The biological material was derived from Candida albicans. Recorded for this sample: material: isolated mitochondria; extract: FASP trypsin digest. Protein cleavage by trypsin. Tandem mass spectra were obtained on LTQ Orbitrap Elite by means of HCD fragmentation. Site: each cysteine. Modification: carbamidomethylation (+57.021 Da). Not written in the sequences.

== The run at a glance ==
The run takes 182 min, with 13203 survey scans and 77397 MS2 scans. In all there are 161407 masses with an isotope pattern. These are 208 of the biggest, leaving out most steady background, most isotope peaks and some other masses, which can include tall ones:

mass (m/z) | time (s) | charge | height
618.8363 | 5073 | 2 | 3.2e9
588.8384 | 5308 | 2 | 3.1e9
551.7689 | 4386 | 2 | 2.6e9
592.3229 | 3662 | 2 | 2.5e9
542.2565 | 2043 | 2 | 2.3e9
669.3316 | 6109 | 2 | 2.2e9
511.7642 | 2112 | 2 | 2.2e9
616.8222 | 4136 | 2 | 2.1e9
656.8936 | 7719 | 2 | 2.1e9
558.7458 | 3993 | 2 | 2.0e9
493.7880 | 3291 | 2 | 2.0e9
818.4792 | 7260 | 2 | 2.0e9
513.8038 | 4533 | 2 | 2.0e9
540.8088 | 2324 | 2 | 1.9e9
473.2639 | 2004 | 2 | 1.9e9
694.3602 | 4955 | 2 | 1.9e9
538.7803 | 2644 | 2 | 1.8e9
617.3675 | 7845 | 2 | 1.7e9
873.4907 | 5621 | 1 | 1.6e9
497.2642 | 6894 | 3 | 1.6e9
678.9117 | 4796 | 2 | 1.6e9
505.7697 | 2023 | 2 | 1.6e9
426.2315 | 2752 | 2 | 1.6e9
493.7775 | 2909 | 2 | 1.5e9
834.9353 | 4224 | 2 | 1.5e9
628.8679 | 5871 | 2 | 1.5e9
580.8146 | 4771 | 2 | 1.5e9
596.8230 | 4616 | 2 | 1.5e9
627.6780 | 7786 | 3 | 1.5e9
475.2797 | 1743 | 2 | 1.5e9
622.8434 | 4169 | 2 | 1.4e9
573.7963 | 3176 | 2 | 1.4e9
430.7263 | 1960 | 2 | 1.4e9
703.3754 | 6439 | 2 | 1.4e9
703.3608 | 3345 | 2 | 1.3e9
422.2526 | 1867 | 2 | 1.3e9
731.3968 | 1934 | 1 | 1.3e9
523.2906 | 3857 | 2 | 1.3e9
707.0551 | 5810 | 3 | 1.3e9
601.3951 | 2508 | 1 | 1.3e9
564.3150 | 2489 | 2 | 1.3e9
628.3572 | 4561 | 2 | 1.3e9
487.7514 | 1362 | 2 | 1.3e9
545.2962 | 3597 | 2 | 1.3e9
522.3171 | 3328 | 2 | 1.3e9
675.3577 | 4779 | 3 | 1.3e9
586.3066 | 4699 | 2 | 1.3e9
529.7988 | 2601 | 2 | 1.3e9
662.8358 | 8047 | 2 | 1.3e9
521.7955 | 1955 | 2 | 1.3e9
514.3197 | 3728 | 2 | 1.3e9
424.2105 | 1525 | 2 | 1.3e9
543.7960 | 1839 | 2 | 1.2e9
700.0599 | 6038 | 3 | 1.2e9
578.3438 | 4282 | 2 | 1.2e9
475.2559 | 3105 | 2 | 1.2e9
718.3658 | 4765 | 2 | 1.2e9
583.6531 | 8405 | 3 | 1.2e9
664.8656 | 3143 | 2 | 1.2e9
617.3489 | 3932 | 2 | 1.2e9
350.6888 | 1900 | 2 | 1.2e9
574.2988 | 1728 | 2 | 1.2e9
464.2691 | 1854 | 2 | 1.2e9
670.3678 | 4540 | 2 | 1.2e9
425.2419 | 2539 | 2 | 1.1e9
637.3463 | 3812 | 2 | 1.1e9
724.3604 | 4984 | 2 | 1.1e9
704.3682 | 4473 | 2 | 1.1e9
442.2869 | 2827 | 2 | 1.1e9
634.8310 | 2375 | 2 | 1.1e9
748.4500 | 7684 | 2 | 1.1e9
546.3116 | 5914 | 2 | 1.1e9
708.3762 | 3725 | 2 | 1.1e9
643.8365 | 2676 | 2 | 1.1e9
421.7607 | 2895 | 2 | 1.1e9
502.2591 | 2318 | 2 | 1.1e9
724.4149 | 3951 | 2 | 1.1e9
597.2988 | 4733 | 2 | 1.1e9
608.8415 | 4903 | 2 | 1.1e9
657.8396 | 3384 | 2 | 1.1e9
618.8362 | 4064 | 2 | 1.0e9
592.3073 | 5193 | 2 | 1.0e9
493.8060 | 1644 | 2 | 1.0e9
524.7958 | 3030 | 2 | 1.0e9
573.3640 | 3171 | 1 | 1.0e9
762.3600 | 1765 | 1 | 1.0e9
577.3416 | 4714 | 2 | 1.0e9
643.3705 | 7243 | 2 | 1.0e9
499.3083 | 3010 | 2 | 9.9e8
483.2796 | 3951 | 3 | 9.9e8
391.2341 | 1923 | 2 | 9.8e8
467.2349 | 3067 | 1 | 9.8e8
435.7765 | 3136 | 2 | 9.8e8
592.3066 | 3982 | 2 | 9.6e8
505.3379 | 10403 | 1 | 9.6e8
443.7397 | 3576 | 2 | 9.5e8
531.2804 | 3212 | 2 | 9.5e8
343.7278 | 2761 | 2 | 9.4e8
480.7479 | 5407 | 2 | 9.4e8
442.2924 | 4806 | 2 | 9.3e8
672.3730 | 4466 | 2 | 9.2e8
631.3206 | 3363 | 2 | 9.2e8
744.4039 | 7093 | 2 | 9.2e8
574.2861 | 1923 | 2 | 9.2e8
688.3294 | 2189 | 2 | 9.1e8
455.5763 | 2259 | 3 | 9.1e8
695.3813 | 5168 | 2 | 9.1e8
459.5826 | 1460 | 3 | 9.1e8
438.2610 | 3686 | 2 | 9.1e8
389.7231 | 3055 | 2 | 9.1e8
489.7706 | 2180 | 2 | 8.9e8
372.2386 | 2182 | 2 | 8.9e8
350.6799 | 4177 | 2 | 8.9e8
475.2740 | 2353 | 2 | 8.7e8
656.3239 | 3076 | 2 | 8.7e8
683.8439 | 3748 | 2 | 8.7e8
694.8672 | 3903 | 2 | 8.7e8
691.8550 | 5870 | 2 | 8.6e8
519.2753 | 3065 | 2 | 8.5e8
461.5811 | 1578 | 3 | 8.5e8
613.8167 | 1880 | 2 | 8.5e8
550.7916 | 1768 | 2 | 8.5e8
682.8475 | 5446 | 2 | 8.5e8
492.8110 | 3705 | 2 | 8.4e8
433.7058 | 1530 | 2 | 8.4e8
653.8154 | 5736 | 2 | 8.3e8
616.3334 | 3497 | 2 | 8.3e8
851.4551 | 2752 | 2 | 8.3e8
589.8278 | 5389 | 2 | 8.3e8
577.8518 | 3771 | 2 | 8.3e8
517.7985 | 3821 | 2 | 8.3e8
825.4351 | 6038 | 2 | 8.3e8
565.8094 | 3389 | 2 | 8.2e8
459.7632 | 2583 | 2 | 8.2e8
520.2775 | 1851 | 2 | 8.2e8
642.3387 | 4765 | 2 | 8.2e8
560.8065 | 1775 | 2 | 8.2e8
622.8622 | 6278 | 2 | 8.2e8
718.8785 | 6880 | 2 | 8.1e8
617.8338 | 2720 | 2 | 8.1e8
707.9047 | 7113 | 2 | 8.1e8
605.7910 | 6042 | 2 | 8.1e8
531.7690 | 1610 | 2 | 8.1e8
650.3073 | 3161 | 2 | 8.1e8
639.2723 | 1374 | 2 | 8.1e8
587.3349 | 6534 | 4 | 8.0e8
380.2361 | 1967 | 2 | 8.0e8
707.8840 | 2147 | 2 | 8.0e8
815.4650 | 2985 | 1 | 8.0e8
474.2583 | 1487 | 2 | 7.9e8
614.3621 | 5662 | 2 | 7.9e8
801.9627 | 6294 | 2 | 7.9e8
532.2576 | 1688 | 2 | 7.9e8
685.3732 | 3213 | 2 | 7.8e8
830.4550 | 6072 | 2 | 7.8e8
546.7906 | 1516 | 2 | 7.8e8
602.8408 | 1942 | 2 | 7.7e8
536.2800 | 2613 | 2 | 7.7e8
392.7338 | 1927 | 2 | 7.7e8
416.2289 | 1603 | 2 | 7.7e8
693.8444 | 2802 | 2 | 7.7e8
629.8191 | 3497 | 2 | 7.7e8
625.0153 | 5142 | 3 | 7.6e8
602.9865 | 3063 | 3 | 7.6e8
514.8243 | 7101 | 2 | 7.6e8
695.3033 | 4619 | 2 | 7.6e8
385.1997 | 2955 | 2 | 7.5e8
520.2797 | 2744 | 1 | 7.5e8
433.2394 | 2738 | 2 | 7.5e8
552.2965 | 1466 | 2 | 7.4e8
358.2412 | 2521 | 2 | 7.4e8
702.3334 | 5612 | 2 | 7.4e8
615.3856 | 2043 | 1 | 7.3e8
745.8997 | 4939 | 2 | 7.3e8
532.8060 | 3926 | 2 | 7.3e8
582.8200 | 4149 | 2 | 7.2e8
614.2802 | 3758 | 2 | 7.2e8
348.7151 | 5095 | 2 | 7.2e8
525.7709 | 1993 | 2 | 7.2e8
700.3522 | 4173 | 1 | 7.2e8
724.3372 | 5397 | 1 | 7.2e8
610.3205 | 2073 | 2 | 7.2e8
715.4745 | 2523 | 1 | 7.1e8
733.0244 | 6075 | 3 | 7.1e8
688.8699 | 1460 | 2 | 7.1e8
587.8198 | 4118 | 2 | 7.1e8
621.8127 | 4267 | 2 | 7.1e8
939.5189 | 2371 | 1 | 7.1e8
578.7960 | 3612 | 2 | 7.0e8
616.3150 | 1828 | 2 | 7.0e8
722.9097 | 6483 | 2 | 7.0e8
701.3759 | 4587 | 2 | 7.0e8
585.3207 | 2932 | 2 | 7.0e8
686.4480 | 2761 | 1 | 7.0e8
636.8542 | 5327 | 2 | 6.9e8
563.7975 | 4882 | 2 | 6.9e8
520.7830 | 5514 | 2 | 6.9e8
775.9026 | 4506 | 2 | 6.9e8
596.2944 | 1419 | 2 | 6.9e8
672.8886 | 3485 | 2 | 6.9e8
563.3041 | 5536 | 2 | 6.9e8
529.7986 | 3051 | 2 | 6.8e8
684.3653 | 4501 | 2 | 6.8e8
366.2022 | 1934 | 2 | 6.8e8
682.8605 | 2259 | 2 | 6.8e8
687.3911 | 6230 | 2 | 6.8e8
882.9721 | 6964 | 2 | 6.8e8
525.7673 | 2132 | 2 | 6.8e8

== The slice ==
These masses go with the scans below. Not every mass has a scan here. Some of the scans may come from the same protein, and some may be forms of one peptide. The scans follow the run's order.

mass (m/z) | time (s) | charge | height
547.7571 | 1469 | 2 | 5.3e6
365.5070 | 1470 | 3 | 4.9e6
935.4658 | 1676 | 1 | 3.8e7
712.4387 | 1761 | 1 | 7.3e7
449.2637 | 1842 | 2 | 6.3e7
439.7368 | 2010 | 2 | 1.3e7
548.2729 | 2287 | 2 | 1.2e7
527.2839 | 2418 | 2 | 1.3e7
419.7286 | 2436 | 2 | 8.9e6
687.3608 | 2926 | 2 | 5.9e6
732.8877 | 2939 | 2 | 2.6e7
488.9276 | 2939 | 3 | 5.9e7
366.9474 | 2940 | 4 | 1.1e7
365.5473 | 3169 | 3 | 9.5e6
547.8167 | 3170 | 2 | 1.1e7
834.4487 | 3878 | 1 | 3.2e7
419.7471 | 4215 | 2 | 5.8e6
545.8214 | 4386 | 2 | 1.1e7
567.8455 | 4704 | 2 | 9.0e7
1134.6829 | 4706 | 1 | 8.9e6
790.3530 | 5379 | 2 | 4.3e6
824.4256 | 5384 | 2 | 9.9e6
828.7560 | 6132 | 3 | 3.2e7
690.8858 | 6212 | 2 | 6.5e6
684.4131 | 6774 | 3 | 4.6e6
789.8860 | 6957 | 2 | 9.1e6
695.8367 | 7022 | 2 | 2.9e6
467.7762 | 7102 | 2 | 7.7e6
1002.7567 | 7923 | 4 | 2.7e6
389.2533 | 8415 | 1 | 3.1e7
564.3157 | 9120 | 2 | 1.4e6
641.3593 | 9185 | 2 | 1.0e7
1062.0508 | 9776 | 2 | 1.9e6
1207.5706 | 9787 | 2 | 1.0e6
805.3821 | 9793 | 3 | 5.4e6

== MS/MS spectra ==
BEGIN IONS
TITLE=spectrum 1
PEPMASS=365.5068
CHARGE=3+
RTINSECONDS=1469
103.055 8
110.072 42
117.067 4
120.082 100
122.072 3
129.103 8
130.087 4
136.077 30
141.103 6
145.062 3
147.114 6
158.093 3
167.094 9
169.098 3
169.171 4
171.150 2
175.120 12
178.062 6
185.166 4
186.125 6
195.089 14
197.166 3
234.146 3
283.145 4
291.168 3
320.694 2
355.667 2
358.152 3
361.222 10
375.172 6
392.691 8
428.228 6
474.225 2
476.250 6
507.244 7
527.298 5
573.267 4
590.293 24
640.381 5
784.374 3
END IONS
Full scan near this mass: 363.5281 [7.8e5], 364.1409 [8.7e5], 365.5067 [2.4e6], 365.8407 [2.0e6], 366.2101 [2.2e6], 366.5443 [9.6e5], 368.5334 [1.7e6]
Annotation: 175.12 y1 | 361.22 y3 | 476.25 y4 | 590.29 y5 | 784.37 y7 | 392.69 y7 2+ | 474.23 y8 2+ | 158.09 y1-NH3 | 573.27 y5-NH3 | 355.67 y6-NH3 2+ | 283.15 a2 | 167.09 internal-GH-CO | 195.09 internal-GH | 358.15 internal-YGH | 110.07 imm. H | 120.08 imm. F | 136.08 imm. Y
Peptide call: FYGHNDSVR 99%
Source protein: Ume1p (UME1, A0A1D8PRH3)
Further peaks fit a co-eluting peptide: GSNVVIVHGSK, charge 3, m/z 366.21; its peaks: 145.06 b2 | 147.11 y1 | 234.15 y2 | 291.17 y3 | 428.23 y4 | 527.30 y5 | 640.38 y6

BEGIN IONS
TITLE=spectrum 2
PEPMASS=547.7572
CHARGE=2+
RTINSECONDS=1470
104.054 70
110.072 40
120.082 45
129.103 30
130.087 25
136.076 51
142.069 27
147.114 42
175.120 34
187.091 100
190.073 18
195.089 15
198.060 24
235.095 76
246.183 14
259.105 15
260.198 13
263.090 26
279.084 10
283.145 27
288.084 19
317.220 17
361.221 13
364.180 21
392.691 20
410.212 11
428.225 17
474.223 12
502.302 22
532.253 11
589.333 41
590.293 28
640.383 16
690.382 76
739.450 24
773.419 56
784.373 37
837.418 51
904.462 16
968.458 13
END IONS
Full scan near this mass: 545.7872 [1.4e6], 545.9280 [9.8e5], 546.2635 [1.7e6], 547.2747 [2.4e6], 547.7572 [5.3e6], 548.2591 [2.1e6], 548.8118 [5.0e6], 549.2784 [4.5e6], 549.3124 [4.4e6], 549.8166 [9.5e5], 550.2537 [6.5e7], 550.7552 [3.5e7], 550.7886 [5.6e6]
Same neutral mass as scan 1, at another charge and at about the same time. Recurring here: that scan's y1, y3, y5, y7, y7 2+ and y8 2+.
Annotation: 175.12 y1 | 361.22 y3 | 590.29 y5 | 364.18 y6 2+ | 784.37 y7 | 392.69 y7 2+ | 474.22 y8 2+ | 283.15 a2 | 110.07 imm. H | 120.08 imm. F | 136.08 imm. Y
Peptide call: FYGHNDSVR 99%
Source protein: Ume1p (UME1, A0A1D8PRH3)

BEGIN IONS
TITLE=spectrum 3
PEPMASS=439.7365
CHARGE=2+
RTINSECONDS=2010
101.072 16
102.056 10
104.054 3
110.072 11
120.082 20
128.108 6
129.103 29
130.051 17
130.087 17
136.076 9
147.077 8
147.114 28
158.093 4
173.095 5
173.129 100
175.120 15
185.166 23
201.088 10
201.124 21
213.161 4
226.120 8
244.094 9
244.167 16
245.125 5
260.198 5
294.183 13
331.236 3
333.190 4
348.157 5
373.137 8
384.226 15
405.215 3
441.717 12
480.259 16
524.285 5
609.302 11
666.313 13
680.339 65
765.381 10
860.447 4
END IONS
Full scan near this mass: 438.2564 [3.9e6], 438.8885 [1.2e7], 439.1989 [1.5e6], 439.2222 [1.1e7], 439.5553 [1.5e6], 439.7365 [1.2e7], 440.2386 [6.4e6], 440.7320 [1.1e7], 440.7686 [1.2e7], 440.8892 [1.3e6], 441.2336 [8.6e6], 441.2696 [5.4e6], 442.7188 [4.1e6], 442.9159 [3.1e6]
Annotation: 147.11 y1 | 294.18 y2 | 666.31 y5 | 765.38 y6 | 213.16 b2 | 129.10 y1-H2O | 130.09 y1-NH3 | 405.22 y3-H2O | 185.17 a2 | 373.14 internal-NEE | 102.06 imm. E | 120.08 imm. F
Peptide call: IVNEEFK 95%
Source protein: Ume1p (UME1, A0A1D8PRH3)

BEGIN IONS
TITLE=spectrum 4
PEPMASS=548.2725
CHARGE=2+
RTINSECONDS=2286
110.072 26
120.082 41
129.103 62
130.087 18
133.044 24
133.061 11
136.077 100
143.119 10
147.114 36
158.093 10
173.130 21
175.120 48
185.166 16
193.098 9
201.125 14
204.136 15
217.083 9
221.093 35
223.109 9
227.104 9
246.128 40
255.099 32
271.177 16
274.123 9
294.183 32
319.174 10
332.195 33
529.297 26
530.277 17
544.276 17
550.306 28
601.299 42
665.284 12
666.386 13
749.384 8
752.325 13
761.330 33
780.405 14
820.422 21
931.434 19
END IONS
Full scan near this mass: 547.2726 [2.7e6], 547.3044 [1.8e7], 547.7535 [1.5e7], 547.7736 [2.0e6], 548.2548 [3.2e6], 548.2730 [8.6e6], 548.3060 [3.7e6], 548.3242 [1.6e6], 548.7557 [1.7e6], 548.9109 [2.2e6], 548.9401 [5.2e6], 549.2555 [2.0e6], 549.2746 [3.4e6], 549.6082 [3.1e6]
Annotation: 175.12 y1 | 319.17 y3 | 749.38 y7 | 820.42 y8 | 274.12 b2 | 158.09 y1-NH3 | 133.04 a1 | 246.13 a2
Peptide call: CIATITDGSR isolated at M+2 50%
Source protein: LsmAD domain-containing protein (CAALFM_C300130CA, Q5A7K7), if the peptide is right

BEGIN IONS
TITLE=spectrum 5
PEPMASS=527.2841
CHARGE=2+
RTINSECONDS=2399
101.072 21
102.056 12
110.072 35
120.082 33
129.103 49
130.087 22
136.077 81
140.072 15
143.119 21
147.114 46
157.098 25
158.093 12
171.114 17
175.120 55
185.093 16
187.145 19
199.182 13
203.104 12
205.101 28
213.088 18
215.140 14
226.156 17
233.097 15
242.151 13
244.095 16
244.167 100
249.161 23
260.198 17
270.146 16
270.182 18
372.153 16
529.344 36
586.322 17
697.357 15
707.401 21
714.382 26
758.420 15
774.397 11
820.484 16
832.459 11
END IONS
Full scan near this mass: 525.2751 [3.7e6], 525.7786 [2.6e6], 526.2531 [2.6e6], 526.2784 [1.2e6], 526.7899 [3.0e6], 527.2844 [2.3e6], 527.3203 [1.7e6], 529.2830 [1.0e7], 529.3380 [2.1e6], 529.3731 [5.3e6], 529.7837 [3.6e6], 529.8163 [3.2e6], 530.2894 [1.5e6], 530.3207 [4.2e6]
Annotation: no assignments
Peptide call: unidentified

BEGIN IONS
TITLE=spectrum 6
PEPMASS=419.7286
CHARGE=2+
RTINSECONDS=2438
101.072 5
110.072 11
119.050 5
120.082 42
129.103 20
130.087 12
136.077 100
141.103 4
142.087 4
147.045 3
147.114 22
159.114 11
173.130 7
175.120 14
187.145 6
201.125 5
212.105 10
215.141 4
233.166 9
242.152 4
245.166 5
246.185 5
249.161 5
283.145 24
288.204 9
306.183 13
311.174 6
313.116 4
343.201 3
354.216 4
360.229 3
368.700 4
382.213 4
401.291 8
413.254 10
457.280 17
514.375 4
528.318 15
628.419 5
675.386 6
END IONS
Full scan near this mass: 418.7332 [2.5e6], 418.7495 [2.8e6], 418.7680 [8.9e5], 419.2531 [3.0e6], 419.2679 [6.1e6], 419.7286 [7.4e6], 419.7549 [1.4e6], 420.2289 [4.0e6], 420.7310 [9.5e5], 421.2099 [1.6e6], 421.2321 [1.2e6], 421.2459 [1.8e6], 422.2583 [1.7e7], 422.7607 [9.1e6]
Annotation: 147.11 y1 | 246.19 y2 | 360.23 y3 | 457.28 y4 | 528.32 y5 | 675.39 y6 | 129.10 y1-H2O | 130.09 y1-NH3 | 343.20 y3-NH3 | 283.15 a2 | 212.11 internal-PN | 311.17 internal-PNV | 382.21 internal-APNV | 120.08 imm. F | 136.08 imm. Y
Peptide call: YFAPNVK 99%
Source protein: PUM-HD domain-containing protein (CAALFM_C205160CA, A0A1D8PHC4)

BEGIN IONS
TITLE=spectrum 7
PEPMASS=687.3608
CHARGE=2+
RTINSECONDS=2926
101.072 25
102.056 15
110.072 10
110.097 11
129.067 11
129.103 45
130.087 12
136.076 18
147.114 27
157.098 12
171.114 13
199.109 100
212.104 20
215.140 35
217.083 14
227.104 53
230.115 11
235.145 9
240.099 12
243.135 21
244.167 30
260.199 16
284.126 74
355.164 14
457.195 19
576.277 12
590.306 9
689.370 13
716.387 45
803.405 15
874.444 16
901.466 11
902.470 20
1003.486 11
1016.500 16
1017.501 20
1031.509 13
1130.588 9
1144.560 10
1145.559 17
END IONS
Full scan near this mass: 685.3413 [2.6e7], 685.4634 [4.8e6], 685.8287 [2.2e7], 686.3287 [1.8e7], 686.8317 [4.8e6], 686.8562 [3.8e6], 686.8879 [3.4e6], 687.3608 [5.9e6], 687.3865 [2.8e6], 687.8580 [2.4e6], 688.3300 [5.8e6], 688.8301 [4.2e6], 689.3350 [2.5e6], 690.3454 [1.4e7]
Annotation: 147.11 y1 | 902.47 y7 | 1031.51 y8 | 1130.59 y9 | 243.14 b2 | 129.10 y1-H2O | 130.09 y1-NH3 | 102.06 a1 | 215.14 a2 | 101.07 imm. Q
Peptide call: ELVEEQQLQEK isolated at M+1 70%
Source protein: Ume1p (UME1, A0A1D8PRH3), if the peptide is right

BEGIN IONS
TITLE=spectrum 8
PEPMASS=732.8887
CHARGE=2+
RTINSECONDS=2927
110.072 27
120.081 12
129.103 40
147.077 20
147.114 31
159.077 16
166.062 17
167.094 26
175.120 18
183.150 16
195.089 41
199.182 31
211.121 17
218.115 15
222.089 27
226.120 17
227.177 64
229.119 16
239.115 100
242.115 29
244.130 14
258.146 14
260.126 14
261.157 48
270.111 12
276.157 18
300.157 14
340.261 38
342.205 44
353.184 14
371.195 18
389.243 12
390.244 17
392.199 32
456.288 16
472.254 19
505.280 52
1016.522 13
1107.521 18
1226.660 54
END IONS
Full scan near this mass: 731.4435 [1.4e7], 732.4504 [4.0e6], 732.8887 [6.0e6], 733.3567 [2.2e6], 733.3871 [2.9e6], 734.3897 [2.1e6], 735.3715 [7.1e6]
Annotation: 147.11 y1 | 276.16 y2 | 1016.52 y10 | 1226.66 y12 | 239.12 b2 | 129.10 y1-H2O | 258.15 y2-H2O | 211.12 a2 | 110.07 imm. H | 120.08 imm. F
Peptide call: THPLASGLAHFGEK 90%
Source protein: Alpha/beta hydrolase fold-3 domain-containing protein (CAALFM_C200060CA, Q59L46)

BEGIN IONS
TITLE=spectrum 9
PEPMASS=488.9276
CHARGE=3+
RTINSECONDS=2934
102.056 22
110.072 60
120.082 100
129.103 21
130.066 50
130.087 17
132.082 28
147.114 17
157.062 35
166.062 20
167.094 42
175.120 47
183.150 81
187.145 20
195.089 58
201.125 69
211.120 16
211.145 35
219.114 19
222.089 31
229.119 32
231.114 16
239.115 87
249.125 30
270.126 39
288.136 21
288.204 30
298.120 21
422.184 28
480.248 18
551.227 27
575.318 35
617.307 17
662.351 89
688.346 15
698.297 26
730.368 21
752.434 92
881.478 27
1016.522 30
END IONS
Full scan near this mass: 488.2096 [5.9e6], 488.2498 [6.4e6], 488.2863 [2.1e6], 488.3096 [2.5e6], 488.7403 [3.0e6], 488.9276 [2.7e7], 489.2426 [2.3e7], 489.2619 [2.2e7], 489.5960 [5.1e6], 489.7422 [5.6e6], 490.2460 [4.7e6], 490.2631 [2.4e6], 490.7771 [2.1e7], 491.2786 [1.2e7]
Same neutral mass as scan 8, in a different charge state and at about the same time. Recurring here: that scan's b2, y1 and y10.
Annotation: 147.11 y1 | 167.09 y3 2+ | 480.25 y4 | 617.31 y5 | 688.35 y6 | 1016.52 y10 | 239.12 b2 | 129.10 y1-H2O | 130.09 y1-NH3 | 211.12 a2 | 102.06 imm. E | 110.07 imm. H | 120.08 imm. F
Peptide call: THPLASGLAHFGEK 99%
Source protein: Alpha/beta hydrolase fold-3 domain-containing protein (CAALFM_C200060CA, Q59L46)

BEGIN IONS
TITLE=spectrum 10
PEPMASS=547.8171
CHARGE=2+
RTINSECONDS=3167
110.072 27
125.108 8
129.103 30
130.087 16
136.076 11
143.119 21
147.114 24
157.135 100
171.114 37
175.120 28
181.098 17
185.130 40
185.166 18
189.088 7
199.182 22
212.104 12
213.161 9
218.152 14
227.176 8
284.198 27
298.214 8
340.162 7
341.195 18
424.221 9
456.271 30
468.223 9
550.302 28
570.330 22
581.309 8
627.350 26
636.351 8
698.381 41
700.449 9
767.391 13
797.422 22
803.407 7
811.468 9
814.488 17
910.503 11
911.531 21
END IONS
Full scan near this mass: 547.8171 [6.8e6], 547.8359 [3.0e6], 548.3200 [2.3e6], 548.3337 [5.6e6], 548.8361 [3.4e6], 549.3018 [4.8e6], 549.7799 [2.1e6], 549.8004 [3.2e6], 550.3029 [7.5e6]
Annotation: 147.11 y1 | 341.20 y3 | 797.42 y7 | 910.50 y8 | 185.13 b2 | 298.21 b3 | 129.10 y1-H2O | 130.09 y1-NH3 | 157.14 a2 | 110.07 imm. H
Peptide call: AIIVDELHGK 90%
Source protein: PUM-HD domain-containing protein (CAALFM_C205160CA, A0A1D8PHC4)
Further peaks fit a co-eluting peptide: AVLIAGPPATGK, charge 2, m/z 547.84; its peaks: 171.11 b2 | 284.20 b3 | 570.33 y6 | 627.35 y7 | 811.47 y9

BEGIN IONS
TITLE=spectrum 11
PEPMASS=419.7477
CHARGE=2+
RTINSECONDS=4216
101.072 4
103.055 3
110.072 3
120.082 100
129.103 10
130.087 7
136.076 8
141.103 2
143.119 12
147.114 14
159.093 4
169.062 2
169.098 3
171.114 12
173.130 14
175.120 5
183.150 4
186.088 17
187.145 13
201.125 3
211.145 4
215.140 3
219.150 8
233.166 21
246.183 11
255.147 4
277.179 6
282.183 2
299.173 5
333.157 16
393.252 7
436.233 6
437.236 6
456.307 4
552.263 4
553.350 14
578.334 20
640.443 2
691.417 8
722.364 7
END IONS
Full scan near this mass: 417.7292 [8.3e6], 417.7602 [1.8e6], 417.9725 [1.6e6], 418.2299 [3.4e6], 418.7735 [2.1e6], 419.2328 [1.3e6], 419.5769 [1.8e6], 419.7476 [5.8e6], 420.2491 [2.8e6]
Annotation: 147.11 y1 | 246.18 y2 | 393.25 y3 | 578.33 y5 | 691.42 y6 | 129.10 y1-H2O | 130.09 y1-NH3 | 233.17 a2 | 143.12 internal-LG-CO | 171.11 internal-LG | 186.09 internal-GQ | 299.17 internal-LGQ | 333.16 internal-GQF | 101.07 imm. Q | 120.08 imm. F
Peptide call: FLGQFVK 99%
Source protein: tRNA (guanine(37)-N(1))-methyltransferase (TRM5, Q59TN1)

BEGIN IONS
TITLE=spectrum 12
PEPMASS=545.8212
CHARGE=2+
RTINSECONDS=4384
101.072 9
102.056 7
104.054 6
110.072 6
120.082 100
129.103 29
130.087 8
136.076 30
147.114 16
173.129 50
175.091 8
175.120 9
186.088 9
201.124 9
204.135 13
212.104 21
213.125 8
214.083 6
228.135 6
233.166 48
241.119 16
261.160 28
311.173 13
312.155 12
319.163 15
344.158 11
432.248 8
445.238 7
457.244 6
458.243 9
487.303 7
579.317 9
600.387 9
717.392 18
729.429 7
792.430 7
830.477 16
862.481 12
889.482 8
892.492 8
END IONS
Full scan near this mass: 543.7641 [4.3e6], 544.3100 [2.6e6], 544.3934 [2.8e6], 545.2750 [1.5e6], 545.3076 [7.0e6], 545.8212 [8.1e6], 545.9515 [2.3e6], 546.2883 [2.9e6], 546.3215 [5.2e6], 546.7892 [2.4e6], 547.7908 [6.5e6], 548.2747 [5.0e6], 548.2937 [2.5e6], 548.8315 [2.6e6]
Annotation: 147.11 y1 | 261.16 b2 | 717.39 b7 | 830.48 b8 | 129.10 y1-H2O | 130.09 y1-NH3 | 233.17 a2 | 344.16 internal-GTNA | 120.08 imm. F
Peptide call: FLIGTNAINK 90%
Source protein: Ume1p (UME1, A0A1D8PRH3)

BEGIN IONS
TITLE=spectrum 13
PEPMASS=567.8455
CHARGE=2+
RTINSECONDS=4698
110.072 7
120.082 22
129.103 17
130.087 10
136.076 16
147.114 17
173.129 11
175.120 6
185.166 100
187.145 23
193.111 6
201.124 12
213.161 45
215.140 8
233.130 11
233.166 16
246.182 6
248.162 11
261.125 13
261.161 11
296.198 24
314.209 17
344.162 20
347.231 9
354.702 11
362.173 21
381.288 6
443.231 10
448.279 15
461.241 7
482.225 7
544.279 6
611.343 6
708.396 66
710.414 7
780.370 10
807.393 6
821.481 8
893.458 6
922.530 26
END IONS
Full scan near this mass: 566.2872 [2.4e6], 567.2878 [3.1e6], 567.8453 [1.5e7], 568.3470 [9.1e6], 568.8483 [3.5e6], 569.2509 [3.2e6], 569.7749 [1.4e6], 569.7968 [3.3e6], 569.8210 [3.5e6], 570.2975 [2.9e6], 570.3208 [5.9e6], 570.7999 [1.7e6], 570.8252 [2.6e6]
Annotation: 147.11 y1 | 248.16 y2 | 347.23 y3 | 448.28 y4 | 611.34 y5 | 708.40 y6 | 354.70 y6 2+ | 821.48 y7 | 922.53 y8 | 213.16 b2 | 314.21 b3 | 129.10 y1-H2O | 130.09 y1-NH3 | 296.20 b3-H2O | 185.17 a2 | 173.13 internal-VT-CO | 187.15 internal-TL-CO | 201.12 internal-VT | 215.14 internal-TL | 233.13 internal-PY-CO | 261.13 internal-PY | 344.16 internal-PYT-H2O | 362.17 internal-PYT | 461.24 internal-PYTV | 136.08 imm. Y
Peptide call: LVTLPYTVTK 99%
Source protein: Alpha/beta hydrolase fold-3 domain-containing protein (CAALFM_C200060CA, Q59L46)

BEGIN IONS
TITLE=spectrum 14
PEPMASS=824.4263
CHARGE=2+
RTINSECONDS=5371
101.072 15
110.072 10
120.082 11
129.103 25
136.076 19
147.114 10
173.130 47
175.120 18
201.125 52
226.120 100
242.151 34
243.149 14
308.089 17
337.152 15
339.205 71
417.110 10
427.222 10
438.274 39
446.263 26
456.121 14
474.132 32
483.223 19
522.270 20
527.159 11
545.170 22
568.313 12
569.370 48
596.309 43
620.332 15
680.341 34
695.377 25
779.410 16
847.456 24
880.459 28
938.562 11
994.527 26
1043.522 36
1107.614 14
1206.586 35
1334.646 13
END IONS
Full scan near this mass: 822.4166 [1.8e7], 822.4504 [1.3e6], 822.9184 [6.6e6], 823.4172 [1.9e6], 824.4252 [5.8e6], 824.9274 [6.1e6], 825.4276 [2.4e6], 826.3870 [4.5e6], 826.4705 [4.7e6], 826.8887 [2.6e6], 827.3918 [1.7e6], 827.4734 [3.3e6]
Annotation: 175.12 y1 | 522.27 y4 | 680.34 y6 | 779.41 y7 | 880.46 y8 | 1043.52 y9 | 1206.59 y10 | 1334.65 y11 | 201.13 b2 | 173.13 a2 | 101.07 imm. Q | 136.08 imm. Y
Peptide call: TVLQYYTVGTPYSR 99%
Source protein: Alpha/beta hydrolase fold-3 domain-containing protein (CAALFM_C200060CA, Q59L46)

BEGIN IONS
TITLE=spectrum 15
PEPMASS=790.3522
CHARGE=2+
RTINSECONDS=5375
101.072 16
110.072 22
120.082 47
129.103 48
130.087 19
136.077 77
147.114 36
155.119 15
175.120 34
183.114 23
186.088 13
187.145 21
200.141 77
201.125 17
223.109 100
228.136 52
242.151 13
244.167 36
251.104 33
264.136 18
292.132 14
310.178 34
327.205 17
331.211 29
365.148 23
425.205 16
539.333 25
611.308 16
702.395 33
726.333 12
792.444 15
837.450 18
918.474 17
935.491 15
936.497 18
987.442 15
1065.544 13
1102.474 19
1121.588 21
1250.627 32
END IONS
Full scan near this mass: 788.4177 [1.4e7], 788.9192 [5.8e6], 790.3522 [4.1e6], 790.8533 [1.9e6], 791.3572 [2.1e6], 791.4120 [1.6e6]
Annotation: 147.11 y1 | 310.18 y2 | 425.21 y3 | 611.31 y5 | 726.33 y6 | 987.44 y8 | 1102.47 y9 | 251.10 b2 | 365.15 b3 | 129.10 y1-H2O | 130.09 y1-NH3 | 223.11 a2 | 200.14 internal-NL-CO | 228.14 internal-NL | 120.08 imm. F | 136.08 imm. Y
Peptide call: SYNLDNFDSVDYK 99%
Source protein: Ume1p (UME1, A0A1D8PRH3)

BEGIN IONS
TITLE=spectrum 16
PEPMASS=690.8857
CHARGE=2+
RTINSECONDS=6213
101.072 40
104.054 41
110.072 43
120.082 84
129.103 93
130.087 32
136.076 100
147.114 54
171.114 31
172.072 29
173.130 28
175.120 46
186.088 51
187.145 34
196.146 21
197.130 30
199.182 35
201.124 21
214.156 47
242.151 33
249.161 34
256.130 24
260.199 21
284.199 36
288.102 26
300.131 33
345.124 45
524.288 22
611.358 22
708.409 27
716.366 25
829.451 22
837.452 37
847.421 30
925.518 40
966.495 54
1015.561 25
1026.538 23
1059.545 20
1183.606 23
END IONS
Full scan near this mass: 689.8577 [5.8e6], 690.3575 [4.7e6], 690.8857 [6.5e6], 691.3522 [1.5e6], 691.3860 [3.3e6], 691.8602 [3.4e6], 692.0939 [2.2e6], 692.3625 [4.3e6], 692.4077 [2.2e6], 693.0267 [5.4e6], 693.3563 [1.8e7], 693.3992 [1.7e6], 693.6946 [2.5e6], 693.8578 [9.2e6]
Annotation: 147.11 y1 | 260.20 y2 | 1026.54 y9 | 242.15 b2 | 129.10 y1-H2O | 130.09 y1-NH3 | 101.07 a1 | 214.16 a2 | 104.05 imm. M | 136.08 imm. Y
Peptide call: QLIMSNLYGTIK 90%
Source protein: PUM-HD domain-containing protein (CAALFM_C205160CA, A0A1D8PHC4)

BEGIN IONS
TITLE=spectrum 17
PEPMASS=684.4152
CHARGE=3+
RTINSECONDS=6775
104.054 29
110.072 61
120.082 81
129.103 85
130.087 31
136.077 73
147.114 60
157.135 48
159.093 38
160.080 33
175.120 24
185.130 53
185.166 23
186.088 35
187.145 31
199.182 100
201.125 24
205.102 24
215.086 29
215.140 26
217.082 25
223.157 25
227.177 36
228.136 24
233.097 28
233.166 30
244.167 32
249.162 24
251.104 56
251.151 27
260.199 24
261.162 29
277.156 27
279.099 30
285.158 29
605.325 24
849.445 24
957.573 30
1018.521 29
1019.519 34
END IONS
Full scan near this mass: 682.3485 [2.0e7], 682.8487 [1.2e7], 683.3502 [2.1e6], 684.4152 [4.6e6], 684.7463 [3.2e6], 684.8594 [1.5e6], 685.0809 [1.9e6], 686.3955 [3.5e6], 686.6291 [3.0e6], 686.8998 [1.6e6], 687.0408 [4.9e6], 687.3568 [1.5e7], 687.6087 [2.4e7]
Annotation: 147.11 y1 | 957.57 y9 | 227.18 b2 | 129.10 y1-H2O | 130.09 y1-NH3 | 199.18 a2
Peptide call: LIGQVILDKNPSVLTVVDK 45% or LIEVVSDLLRERLGPTIK 5%
The fragments do not clearly separate these candidates.
Source protein: tRNA (guanine(37)-N(1))-methyltransferase (TRM5, Q59TN1), if the peptide is right

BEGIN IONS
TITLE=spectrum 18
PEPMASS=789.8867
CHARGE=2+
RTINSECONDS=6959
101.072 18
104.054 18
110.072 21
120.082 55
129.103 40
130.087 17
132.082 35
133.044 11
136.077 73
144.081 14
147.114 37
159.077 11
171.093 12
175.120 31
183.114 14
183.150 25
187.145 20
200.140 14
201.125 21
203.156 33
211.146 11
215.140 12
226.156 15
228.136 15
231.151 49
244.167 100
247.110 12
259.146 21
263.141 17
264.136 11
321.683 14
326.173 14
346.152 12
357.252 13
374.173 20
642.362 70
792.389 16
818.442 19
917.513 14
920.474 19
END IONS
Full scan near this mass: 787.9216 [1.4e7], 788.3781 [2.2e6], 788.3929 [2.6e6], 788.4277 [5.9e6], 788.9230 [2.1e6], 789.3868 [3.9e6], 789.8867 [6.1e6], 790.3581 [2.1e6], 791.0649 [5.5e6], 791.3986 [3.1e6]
Annotation: no assignments
Peptide call: no confident match

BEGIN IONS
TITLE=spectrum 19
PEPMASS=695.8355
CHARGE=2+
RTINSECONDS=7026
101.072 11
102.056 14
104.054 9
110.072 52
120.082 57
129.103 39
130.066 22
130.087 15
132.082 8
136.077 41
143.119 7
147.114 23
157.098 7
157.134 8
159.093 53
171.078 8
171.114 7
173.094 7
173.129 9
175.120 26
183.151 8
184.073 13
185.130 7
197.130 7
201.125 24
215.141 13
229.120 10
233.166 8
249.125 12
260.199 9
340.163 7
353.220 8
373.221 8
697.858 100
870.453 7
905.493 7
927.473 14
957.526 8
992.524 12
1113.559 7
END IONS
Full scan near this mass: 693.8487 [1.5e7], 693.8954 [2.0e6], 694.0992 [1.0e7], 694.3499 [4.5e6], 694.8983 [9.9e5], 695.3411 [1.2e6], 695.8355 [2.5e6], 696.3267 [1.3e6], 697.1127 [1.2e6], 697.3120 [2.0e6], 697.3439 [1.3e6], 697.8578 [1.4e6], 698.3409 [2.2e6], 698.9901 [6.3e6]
Annotation: 175.12 y1 | 870.45 y7 | 927.47 y8 | 1113.56 y9 | 102.06 a1 | 249.13 a2 | 101.07 imm. Q | 120.08 imm. F | 136.08 imm. Y | 159.09 imm. W
Peptide call: EFWGSQYAVFR isolated at M+1 55%
Source protein: PUM-HD domain-containing protein (CAALFM_C205160CA, A0A1D8PHC4), if the peptide is right

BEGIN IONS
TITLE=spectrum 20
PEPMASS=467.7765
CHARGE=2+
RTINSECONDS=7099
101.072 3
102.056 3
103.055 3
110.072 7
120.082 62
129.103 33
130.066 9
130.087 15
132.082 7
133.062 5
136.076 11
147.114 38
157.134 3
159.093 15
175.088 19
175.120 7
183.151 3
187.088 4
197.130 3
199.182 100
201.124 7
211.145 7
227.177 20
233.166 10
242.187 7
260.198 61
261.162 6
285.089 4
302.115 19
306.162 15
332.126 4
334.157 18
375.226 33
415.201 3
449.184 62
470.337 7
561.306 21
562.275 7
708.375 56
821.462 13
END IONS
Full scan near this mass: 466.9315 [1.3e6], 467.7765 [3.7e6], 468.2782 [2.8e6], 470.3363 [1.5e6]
Annotation: 147.11 y1 | 260.20 y2 | 375.23 y3 | 561.31 y4 | 708.38 y5 | 821.46 y6 | 227.18 b2 | 129.10 y1-H2O | 130.09 y1-NH3 | 242.19 y2-H2O | 199.18 a2 | 233.17 internal-IF-CO | 261.16 internal-IF | 302.12 internal-WD | 306.16 internal-FW-CO | 334.16 internal-FW | 415.20 internal-WDL | 449.18 internal-FWD | 120.08 imm. F | 159.09 imm. W
Peptide call: IIFWDLK 99%
Source protein: Ume1p (UME1, A0A1D8PRH3)

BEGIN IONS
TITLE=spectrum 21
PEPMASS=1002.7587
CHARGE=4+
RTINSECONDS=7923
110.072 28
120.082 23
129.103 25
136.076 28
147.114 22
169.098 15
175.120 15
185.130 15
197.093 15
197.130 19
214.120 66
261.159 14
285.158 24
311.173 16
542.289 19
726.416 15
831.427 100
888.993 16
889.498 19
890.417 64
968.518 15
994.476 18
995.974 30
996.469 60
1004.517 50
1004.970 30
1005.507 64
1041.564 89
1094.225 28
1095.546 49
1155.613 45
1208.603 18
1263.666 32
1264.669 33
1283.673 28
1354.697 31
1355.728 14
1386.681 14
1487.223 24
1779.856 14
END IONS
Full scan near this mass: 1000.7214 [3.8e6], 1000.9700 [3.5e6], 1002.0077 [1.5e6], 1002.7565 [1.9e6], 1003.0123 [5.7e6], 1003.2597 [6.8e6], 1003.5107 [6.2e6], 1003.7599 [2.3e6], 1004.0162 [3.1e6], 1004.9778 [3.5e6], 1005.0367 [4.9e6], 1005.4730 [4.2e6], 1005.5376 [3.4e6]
Annotation: 147.11 y1 | 261.16 y3 | 1263.67 y12 | 1094.23 y29 3+ | 214.12 b2 | 285.16 b3 | 129.10 y1-H2O | 197.09 b2-NH3 | 311.17 internal-NPV | 110.07 imm. H | 120.08 imm. F | 136.08 imm. Y | 1264.67 y12 M+1
Peptide call: VNATDINPVITVENSHIQNCIQFHPDIQTLYATGGK 60%
Source protein: Ume1p (UME1, A0A1D8PRH3), if the peptide is right

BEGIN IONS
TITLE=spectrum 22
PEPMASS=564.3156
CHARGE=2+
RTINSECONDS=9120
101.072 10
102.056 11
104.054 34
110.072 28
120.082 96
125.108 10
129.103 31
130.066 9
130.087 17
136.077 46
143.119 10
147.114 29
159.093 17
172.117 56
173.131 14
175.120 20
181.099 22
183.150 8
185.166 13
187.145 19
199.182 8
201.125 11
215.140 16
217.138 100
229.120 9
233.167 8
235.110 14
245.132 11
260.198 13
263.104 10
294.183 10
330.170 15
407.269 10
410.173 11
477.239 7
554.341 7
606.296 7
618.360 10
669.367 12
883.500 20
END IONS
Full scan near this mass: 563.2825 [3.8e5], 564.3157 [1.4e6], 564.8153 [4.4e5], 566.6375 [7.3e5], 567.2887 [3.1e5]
Annotation: 147.11 y1 | 260.20 y2 | 407.27 y3 | 554.34 y4 | 669.37 y5 | 883.50 y7 | 245.13 b2 | 129.10 y1-H2O | 130.09 y1-NH3 | 217.14 a2 | 187.15 internal-IT-CO | 201.13 internal-ID-CO | 215.14 internal-IT | 229.12 internal-ID | 235.11 internal-DF-CO | 263.10 internal-DF | 330.17 internal-TID | 410.17 internal-DFF | 477.24 internal-TIDF | 104.05 imm. M | 120.08 imm. F
Peptide call: MITIDFFLK 99%
Source protein: Alpha/beta hydrolase fold-3 domain-containing protein (CAALFM_C200060CA, Q59L46)

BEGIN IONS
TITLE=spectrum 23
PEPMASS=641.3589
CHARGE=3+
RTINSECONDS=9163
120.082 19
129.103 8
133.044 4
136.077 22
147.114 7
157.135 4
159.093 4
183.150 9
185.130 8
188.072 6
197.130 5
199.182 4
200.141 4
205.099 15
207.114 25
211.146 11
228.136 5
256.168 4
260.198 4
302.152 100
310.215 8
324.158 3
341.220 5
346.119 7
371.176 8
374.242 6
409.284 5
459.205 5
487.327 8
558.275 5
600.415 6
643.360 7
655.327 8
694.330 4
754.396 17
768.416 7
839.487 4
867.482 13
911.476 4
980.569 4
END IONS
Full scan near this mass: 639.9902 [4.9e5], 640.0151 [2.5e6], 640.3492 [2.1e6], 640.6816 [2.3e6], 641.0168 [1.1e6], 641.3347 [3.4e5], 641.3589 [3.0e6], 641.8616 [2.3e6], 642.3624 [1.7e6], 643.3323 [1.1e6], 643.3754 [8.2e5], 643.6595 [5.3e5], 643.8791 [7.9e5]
Annotation: no assignments
Peptide call: unknown

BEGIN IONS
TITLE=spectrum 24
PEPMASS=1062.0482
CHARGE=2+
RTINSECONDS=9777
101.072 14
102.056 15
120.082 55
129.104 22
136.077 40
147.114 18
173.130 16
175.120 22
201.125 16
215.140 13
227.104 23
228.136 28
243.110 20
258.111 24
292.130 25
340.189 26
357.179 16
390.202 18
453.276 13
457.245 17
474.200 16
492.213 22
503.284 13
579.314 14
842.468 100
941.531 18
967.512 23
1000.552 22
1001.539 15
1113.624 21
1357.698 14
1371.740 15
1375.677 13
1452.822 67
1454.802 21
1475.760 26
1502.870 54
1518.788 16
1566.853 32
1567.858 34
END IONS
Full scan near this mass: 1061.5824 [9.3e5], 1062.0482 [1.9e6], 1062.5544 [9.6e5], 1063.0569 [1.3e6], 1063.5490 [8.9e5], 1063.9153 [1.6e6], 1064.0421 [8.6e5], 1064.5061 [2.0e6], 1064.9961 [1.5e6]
Annotation: 147.11 y1 | 390.20 y3 | 503.28 y4 | 842.47 y7 | 941.53 y8 | 1371.74 y12 | 1518.79 y13 | 292.13 b3 | 492.21 b5 | 129.10 y1-H2O | 474.20 b5-H2O | 258.11 internal-GAE | 340.19 internal-PEL | 357.18 internal-IQD | 101.07 imm. Q | 102.06 imm. E | 120.08 imm. F
Peptide call: SFGAEIFTSELVPELIQDK 90%
Source protein: PUM-HD domain-containing protein (CAALFM_C205160CA, A0A1D8PHC4)

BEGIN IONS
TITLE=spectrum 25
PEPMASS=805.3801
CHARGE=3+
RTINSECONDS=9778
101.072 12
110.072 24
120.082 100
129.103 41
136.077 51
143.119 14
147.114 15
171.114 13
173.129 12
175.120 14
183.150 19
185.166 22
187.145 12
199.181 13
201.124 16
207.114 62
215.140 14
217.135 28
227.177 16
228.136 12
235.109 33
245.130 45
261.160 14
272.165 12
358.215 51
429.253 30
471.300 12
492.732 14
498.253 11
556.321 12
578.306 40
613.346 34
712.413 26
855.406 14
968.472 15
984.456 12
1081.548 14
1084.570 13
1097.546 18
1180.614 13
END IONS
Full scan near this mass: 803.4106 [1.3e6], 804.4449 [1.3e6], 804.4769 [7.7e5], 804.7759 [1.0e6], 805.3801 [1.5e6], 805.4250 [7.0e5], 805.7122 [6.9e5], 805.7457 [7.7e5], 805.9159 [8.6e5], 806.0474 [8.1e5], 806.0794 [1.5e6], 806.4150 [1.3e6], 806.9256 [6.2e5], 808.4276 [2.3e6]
Annotation: 147.11 y1 | 235.11 b2 | 129.10 y1-H2O | 207.11 a2 | 110.07 imm. H | 120.08 imm. F
Peptide call: SFINNFLTFTNTNWDEHWK 60%
Source protein: Alpha/beta hydrolase fold-3 domain-containing protein (CAALFM_C200060CA, Q59L46), if the peptide is right
Further peaks fit a co-eluting peptide: QATFHAEQAIAYGTDVVGGINPR, charge 3, m/z 805.74; its peaks: 175.12 y1 | 556.32 y5 | 712.41 y7 | 984.46 b9 | 1084.57 y11

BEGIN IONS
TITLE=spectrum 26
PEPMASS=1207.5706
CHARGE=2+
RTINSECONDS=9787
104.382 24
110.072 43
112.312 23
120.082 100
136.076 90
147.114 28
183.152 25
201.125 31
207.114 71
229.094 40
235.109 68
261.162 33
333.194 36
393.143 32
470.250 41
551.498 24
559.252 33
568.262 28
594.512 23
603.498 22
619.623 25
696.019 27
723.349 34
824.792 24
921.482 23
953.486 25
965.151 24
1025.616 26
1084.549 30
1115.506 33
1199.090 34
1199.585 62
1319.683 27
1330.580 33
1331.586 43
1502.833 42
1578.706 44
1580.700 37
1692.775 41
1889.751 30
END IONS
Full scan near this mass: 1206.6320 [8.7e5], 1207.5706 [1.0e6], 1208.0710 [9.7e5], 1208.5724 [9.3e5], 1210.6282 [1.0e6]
Annotation: 147.11 y1 | 333.19 y2 | 470.25 y3 | 1115.51 y8 | 1330.58 y10 | 1578.71 y12 | 235.11 b2 | 723.35 b6 | 1084.55 b9 | 559.25 b5-NH3 | 207.11 a2 | 229.09 internal-NN | 261.16 internal-FI | 110.07 imm. H | 120.08 imm. F | 1331.59 y10 M+1
Peptide call: SFINNFLTFTNTNWDEHWK 90%
Source protein: Alpha/beta hydrolase fold-3 domain-containing protein (CAALFM_C200060CA, Q59L46)

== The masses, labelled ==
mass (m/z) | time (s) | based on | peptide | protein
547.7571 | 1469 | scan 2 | FYGHNDSVR | UME1
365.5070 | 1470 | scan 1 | FYGHNDSVR | UME1
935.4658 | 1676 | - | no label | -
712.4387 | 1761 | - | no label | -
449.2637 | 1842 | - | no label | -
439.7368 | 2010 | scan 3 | IVNEEFK | UME1
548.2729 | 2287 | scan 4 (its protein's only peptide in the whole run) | CIATITDGSR isolated at M+2 (uncertain) | LsmAD domain-containing protein (Q5A7K7), if the peptide is right (rests on one peptide)
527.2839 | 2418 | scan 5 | no label | -
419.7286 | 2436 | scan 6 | YFAPNVK | PUM-HD domain-containing protein (A0A1D8PHC4)
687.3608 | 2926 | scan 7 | ELVEEQQLQEK isolated at M+1 (uncertain) | UME1, if the peptide is right
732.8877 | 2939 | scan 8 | THPLASGLAHFGEK | Alpha/beta hydrolase fold-3 domain-containing protein (Q59L46)
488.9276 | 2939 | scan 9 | THPLASGLAHFGEK | Alpha/beta hydrolase fold-3 domain-containing protein (Q59L46)
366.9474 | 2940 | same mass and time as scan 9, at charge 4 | THPLASGLAHFGEK | Alpha/beta hydrolase fold-3 domain-containing protein (Q59L46)
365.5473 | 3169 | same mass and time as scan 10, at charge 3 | AIIVDELHGK | PUM-HD domain-containing protein (A0A1D8PHC4)
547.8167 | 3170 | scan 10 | AIIVDELHGK | PUM-HD domain-containing protein (A0A1D8PHC4)
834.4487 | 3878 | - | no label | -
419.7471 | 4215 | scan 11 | FLGQFVK | TRM5
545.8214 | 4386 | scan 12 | FLIGTNAINK | UME1
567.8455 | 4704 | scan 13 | LVTLPYTVTK | Alpha/beta hydrolase fold-3 domain-containing protein (Q59L46)
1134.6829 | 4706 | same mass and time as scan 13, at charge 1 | LVTLPYTVTK | Alpha/beta hydrolase fold-3 domain-containing protein (Q59L46)
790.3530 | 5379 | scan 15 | SYNLDNFDSVDYK | UME1
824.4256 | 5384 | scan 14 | TVLQYYTVGTPYSR | Alpha/beta hydrolase fold-3 domain-containing protein (Q59L46)
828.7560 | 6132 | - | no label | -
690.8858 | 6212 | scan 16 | QLIMSNLYGTIK | PUM-HD domain-containing protein (A0A1D8PHC4)
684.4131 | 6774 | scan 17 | LIGQVILDKNPSVLTVVDK (only a guess) | TRM5, if the peptide is right
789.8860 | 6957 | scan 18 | no label | -
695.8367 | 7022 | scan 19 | EFWGSQYAVFR isolated at M+1 (uncertain) | PUM-HD domain-containing protein (A0A1D8PHC4), if the peptide is right
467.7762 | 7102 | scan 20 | IIFWDLK | UME1
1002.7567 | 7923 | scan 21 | VNATDINPVITVENSHIQNCIQFHPDIQTLYATGGK (uncertain) | UME1, if the peptide is right
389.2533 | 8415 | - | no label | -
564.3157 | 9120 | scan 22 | MITIDFFLK | Alpha/beta hydrolase fold-3 domain-containing protein (Q59L46)
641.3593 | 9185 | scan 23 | no label | -
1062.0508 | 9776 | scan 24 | SFGAEIFTSELVPELIQDK | PUM-HD domain-containing protein (A0A1D8PHC4)
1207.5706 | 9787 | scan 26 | SFINNFLTFTNTNWDEHWK | Alpha/beta hydrolase fold-3 domain-containing protein (Q59L46)
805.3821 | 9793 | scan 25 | SFINNFLTFTNTNWDEHWK (uncertain) | Alpha/beta hydrolase fold-3 domain-containing protein (Q59L46), if the peptide is right

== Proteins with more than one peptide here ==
- Scans 1, 2, 3, 12, 15 and 20: 5 peptides of Ume1p (UME1, A0A1D8PRH3). These scans cover residues 71-77, 119-128, 198-210, 340-348 and 369-375 of its 485 residues. Scans 7 and 21 may belong here too.
- Scans 6, 10, 16 and 24: 4 peptides of PUM-HD domain-containing protein (CAALFM_C205160CA, A0A1D8PHC4). These scans cover residues 228-237, 300-311, 422-440 and 457-463 of its 667 residues. Scan 19 may belong here too.
- Scans 8, 9, 13, 14, 22 and 26: 5 peptides of Alpha/beta hydrolase fold-3 domain-containing protein (CAALFM_C200060CA, Q59L46). These scans cover residues 5-37, 84-97 and 277-295 of its 381 residues. Scan 25 may belong here too.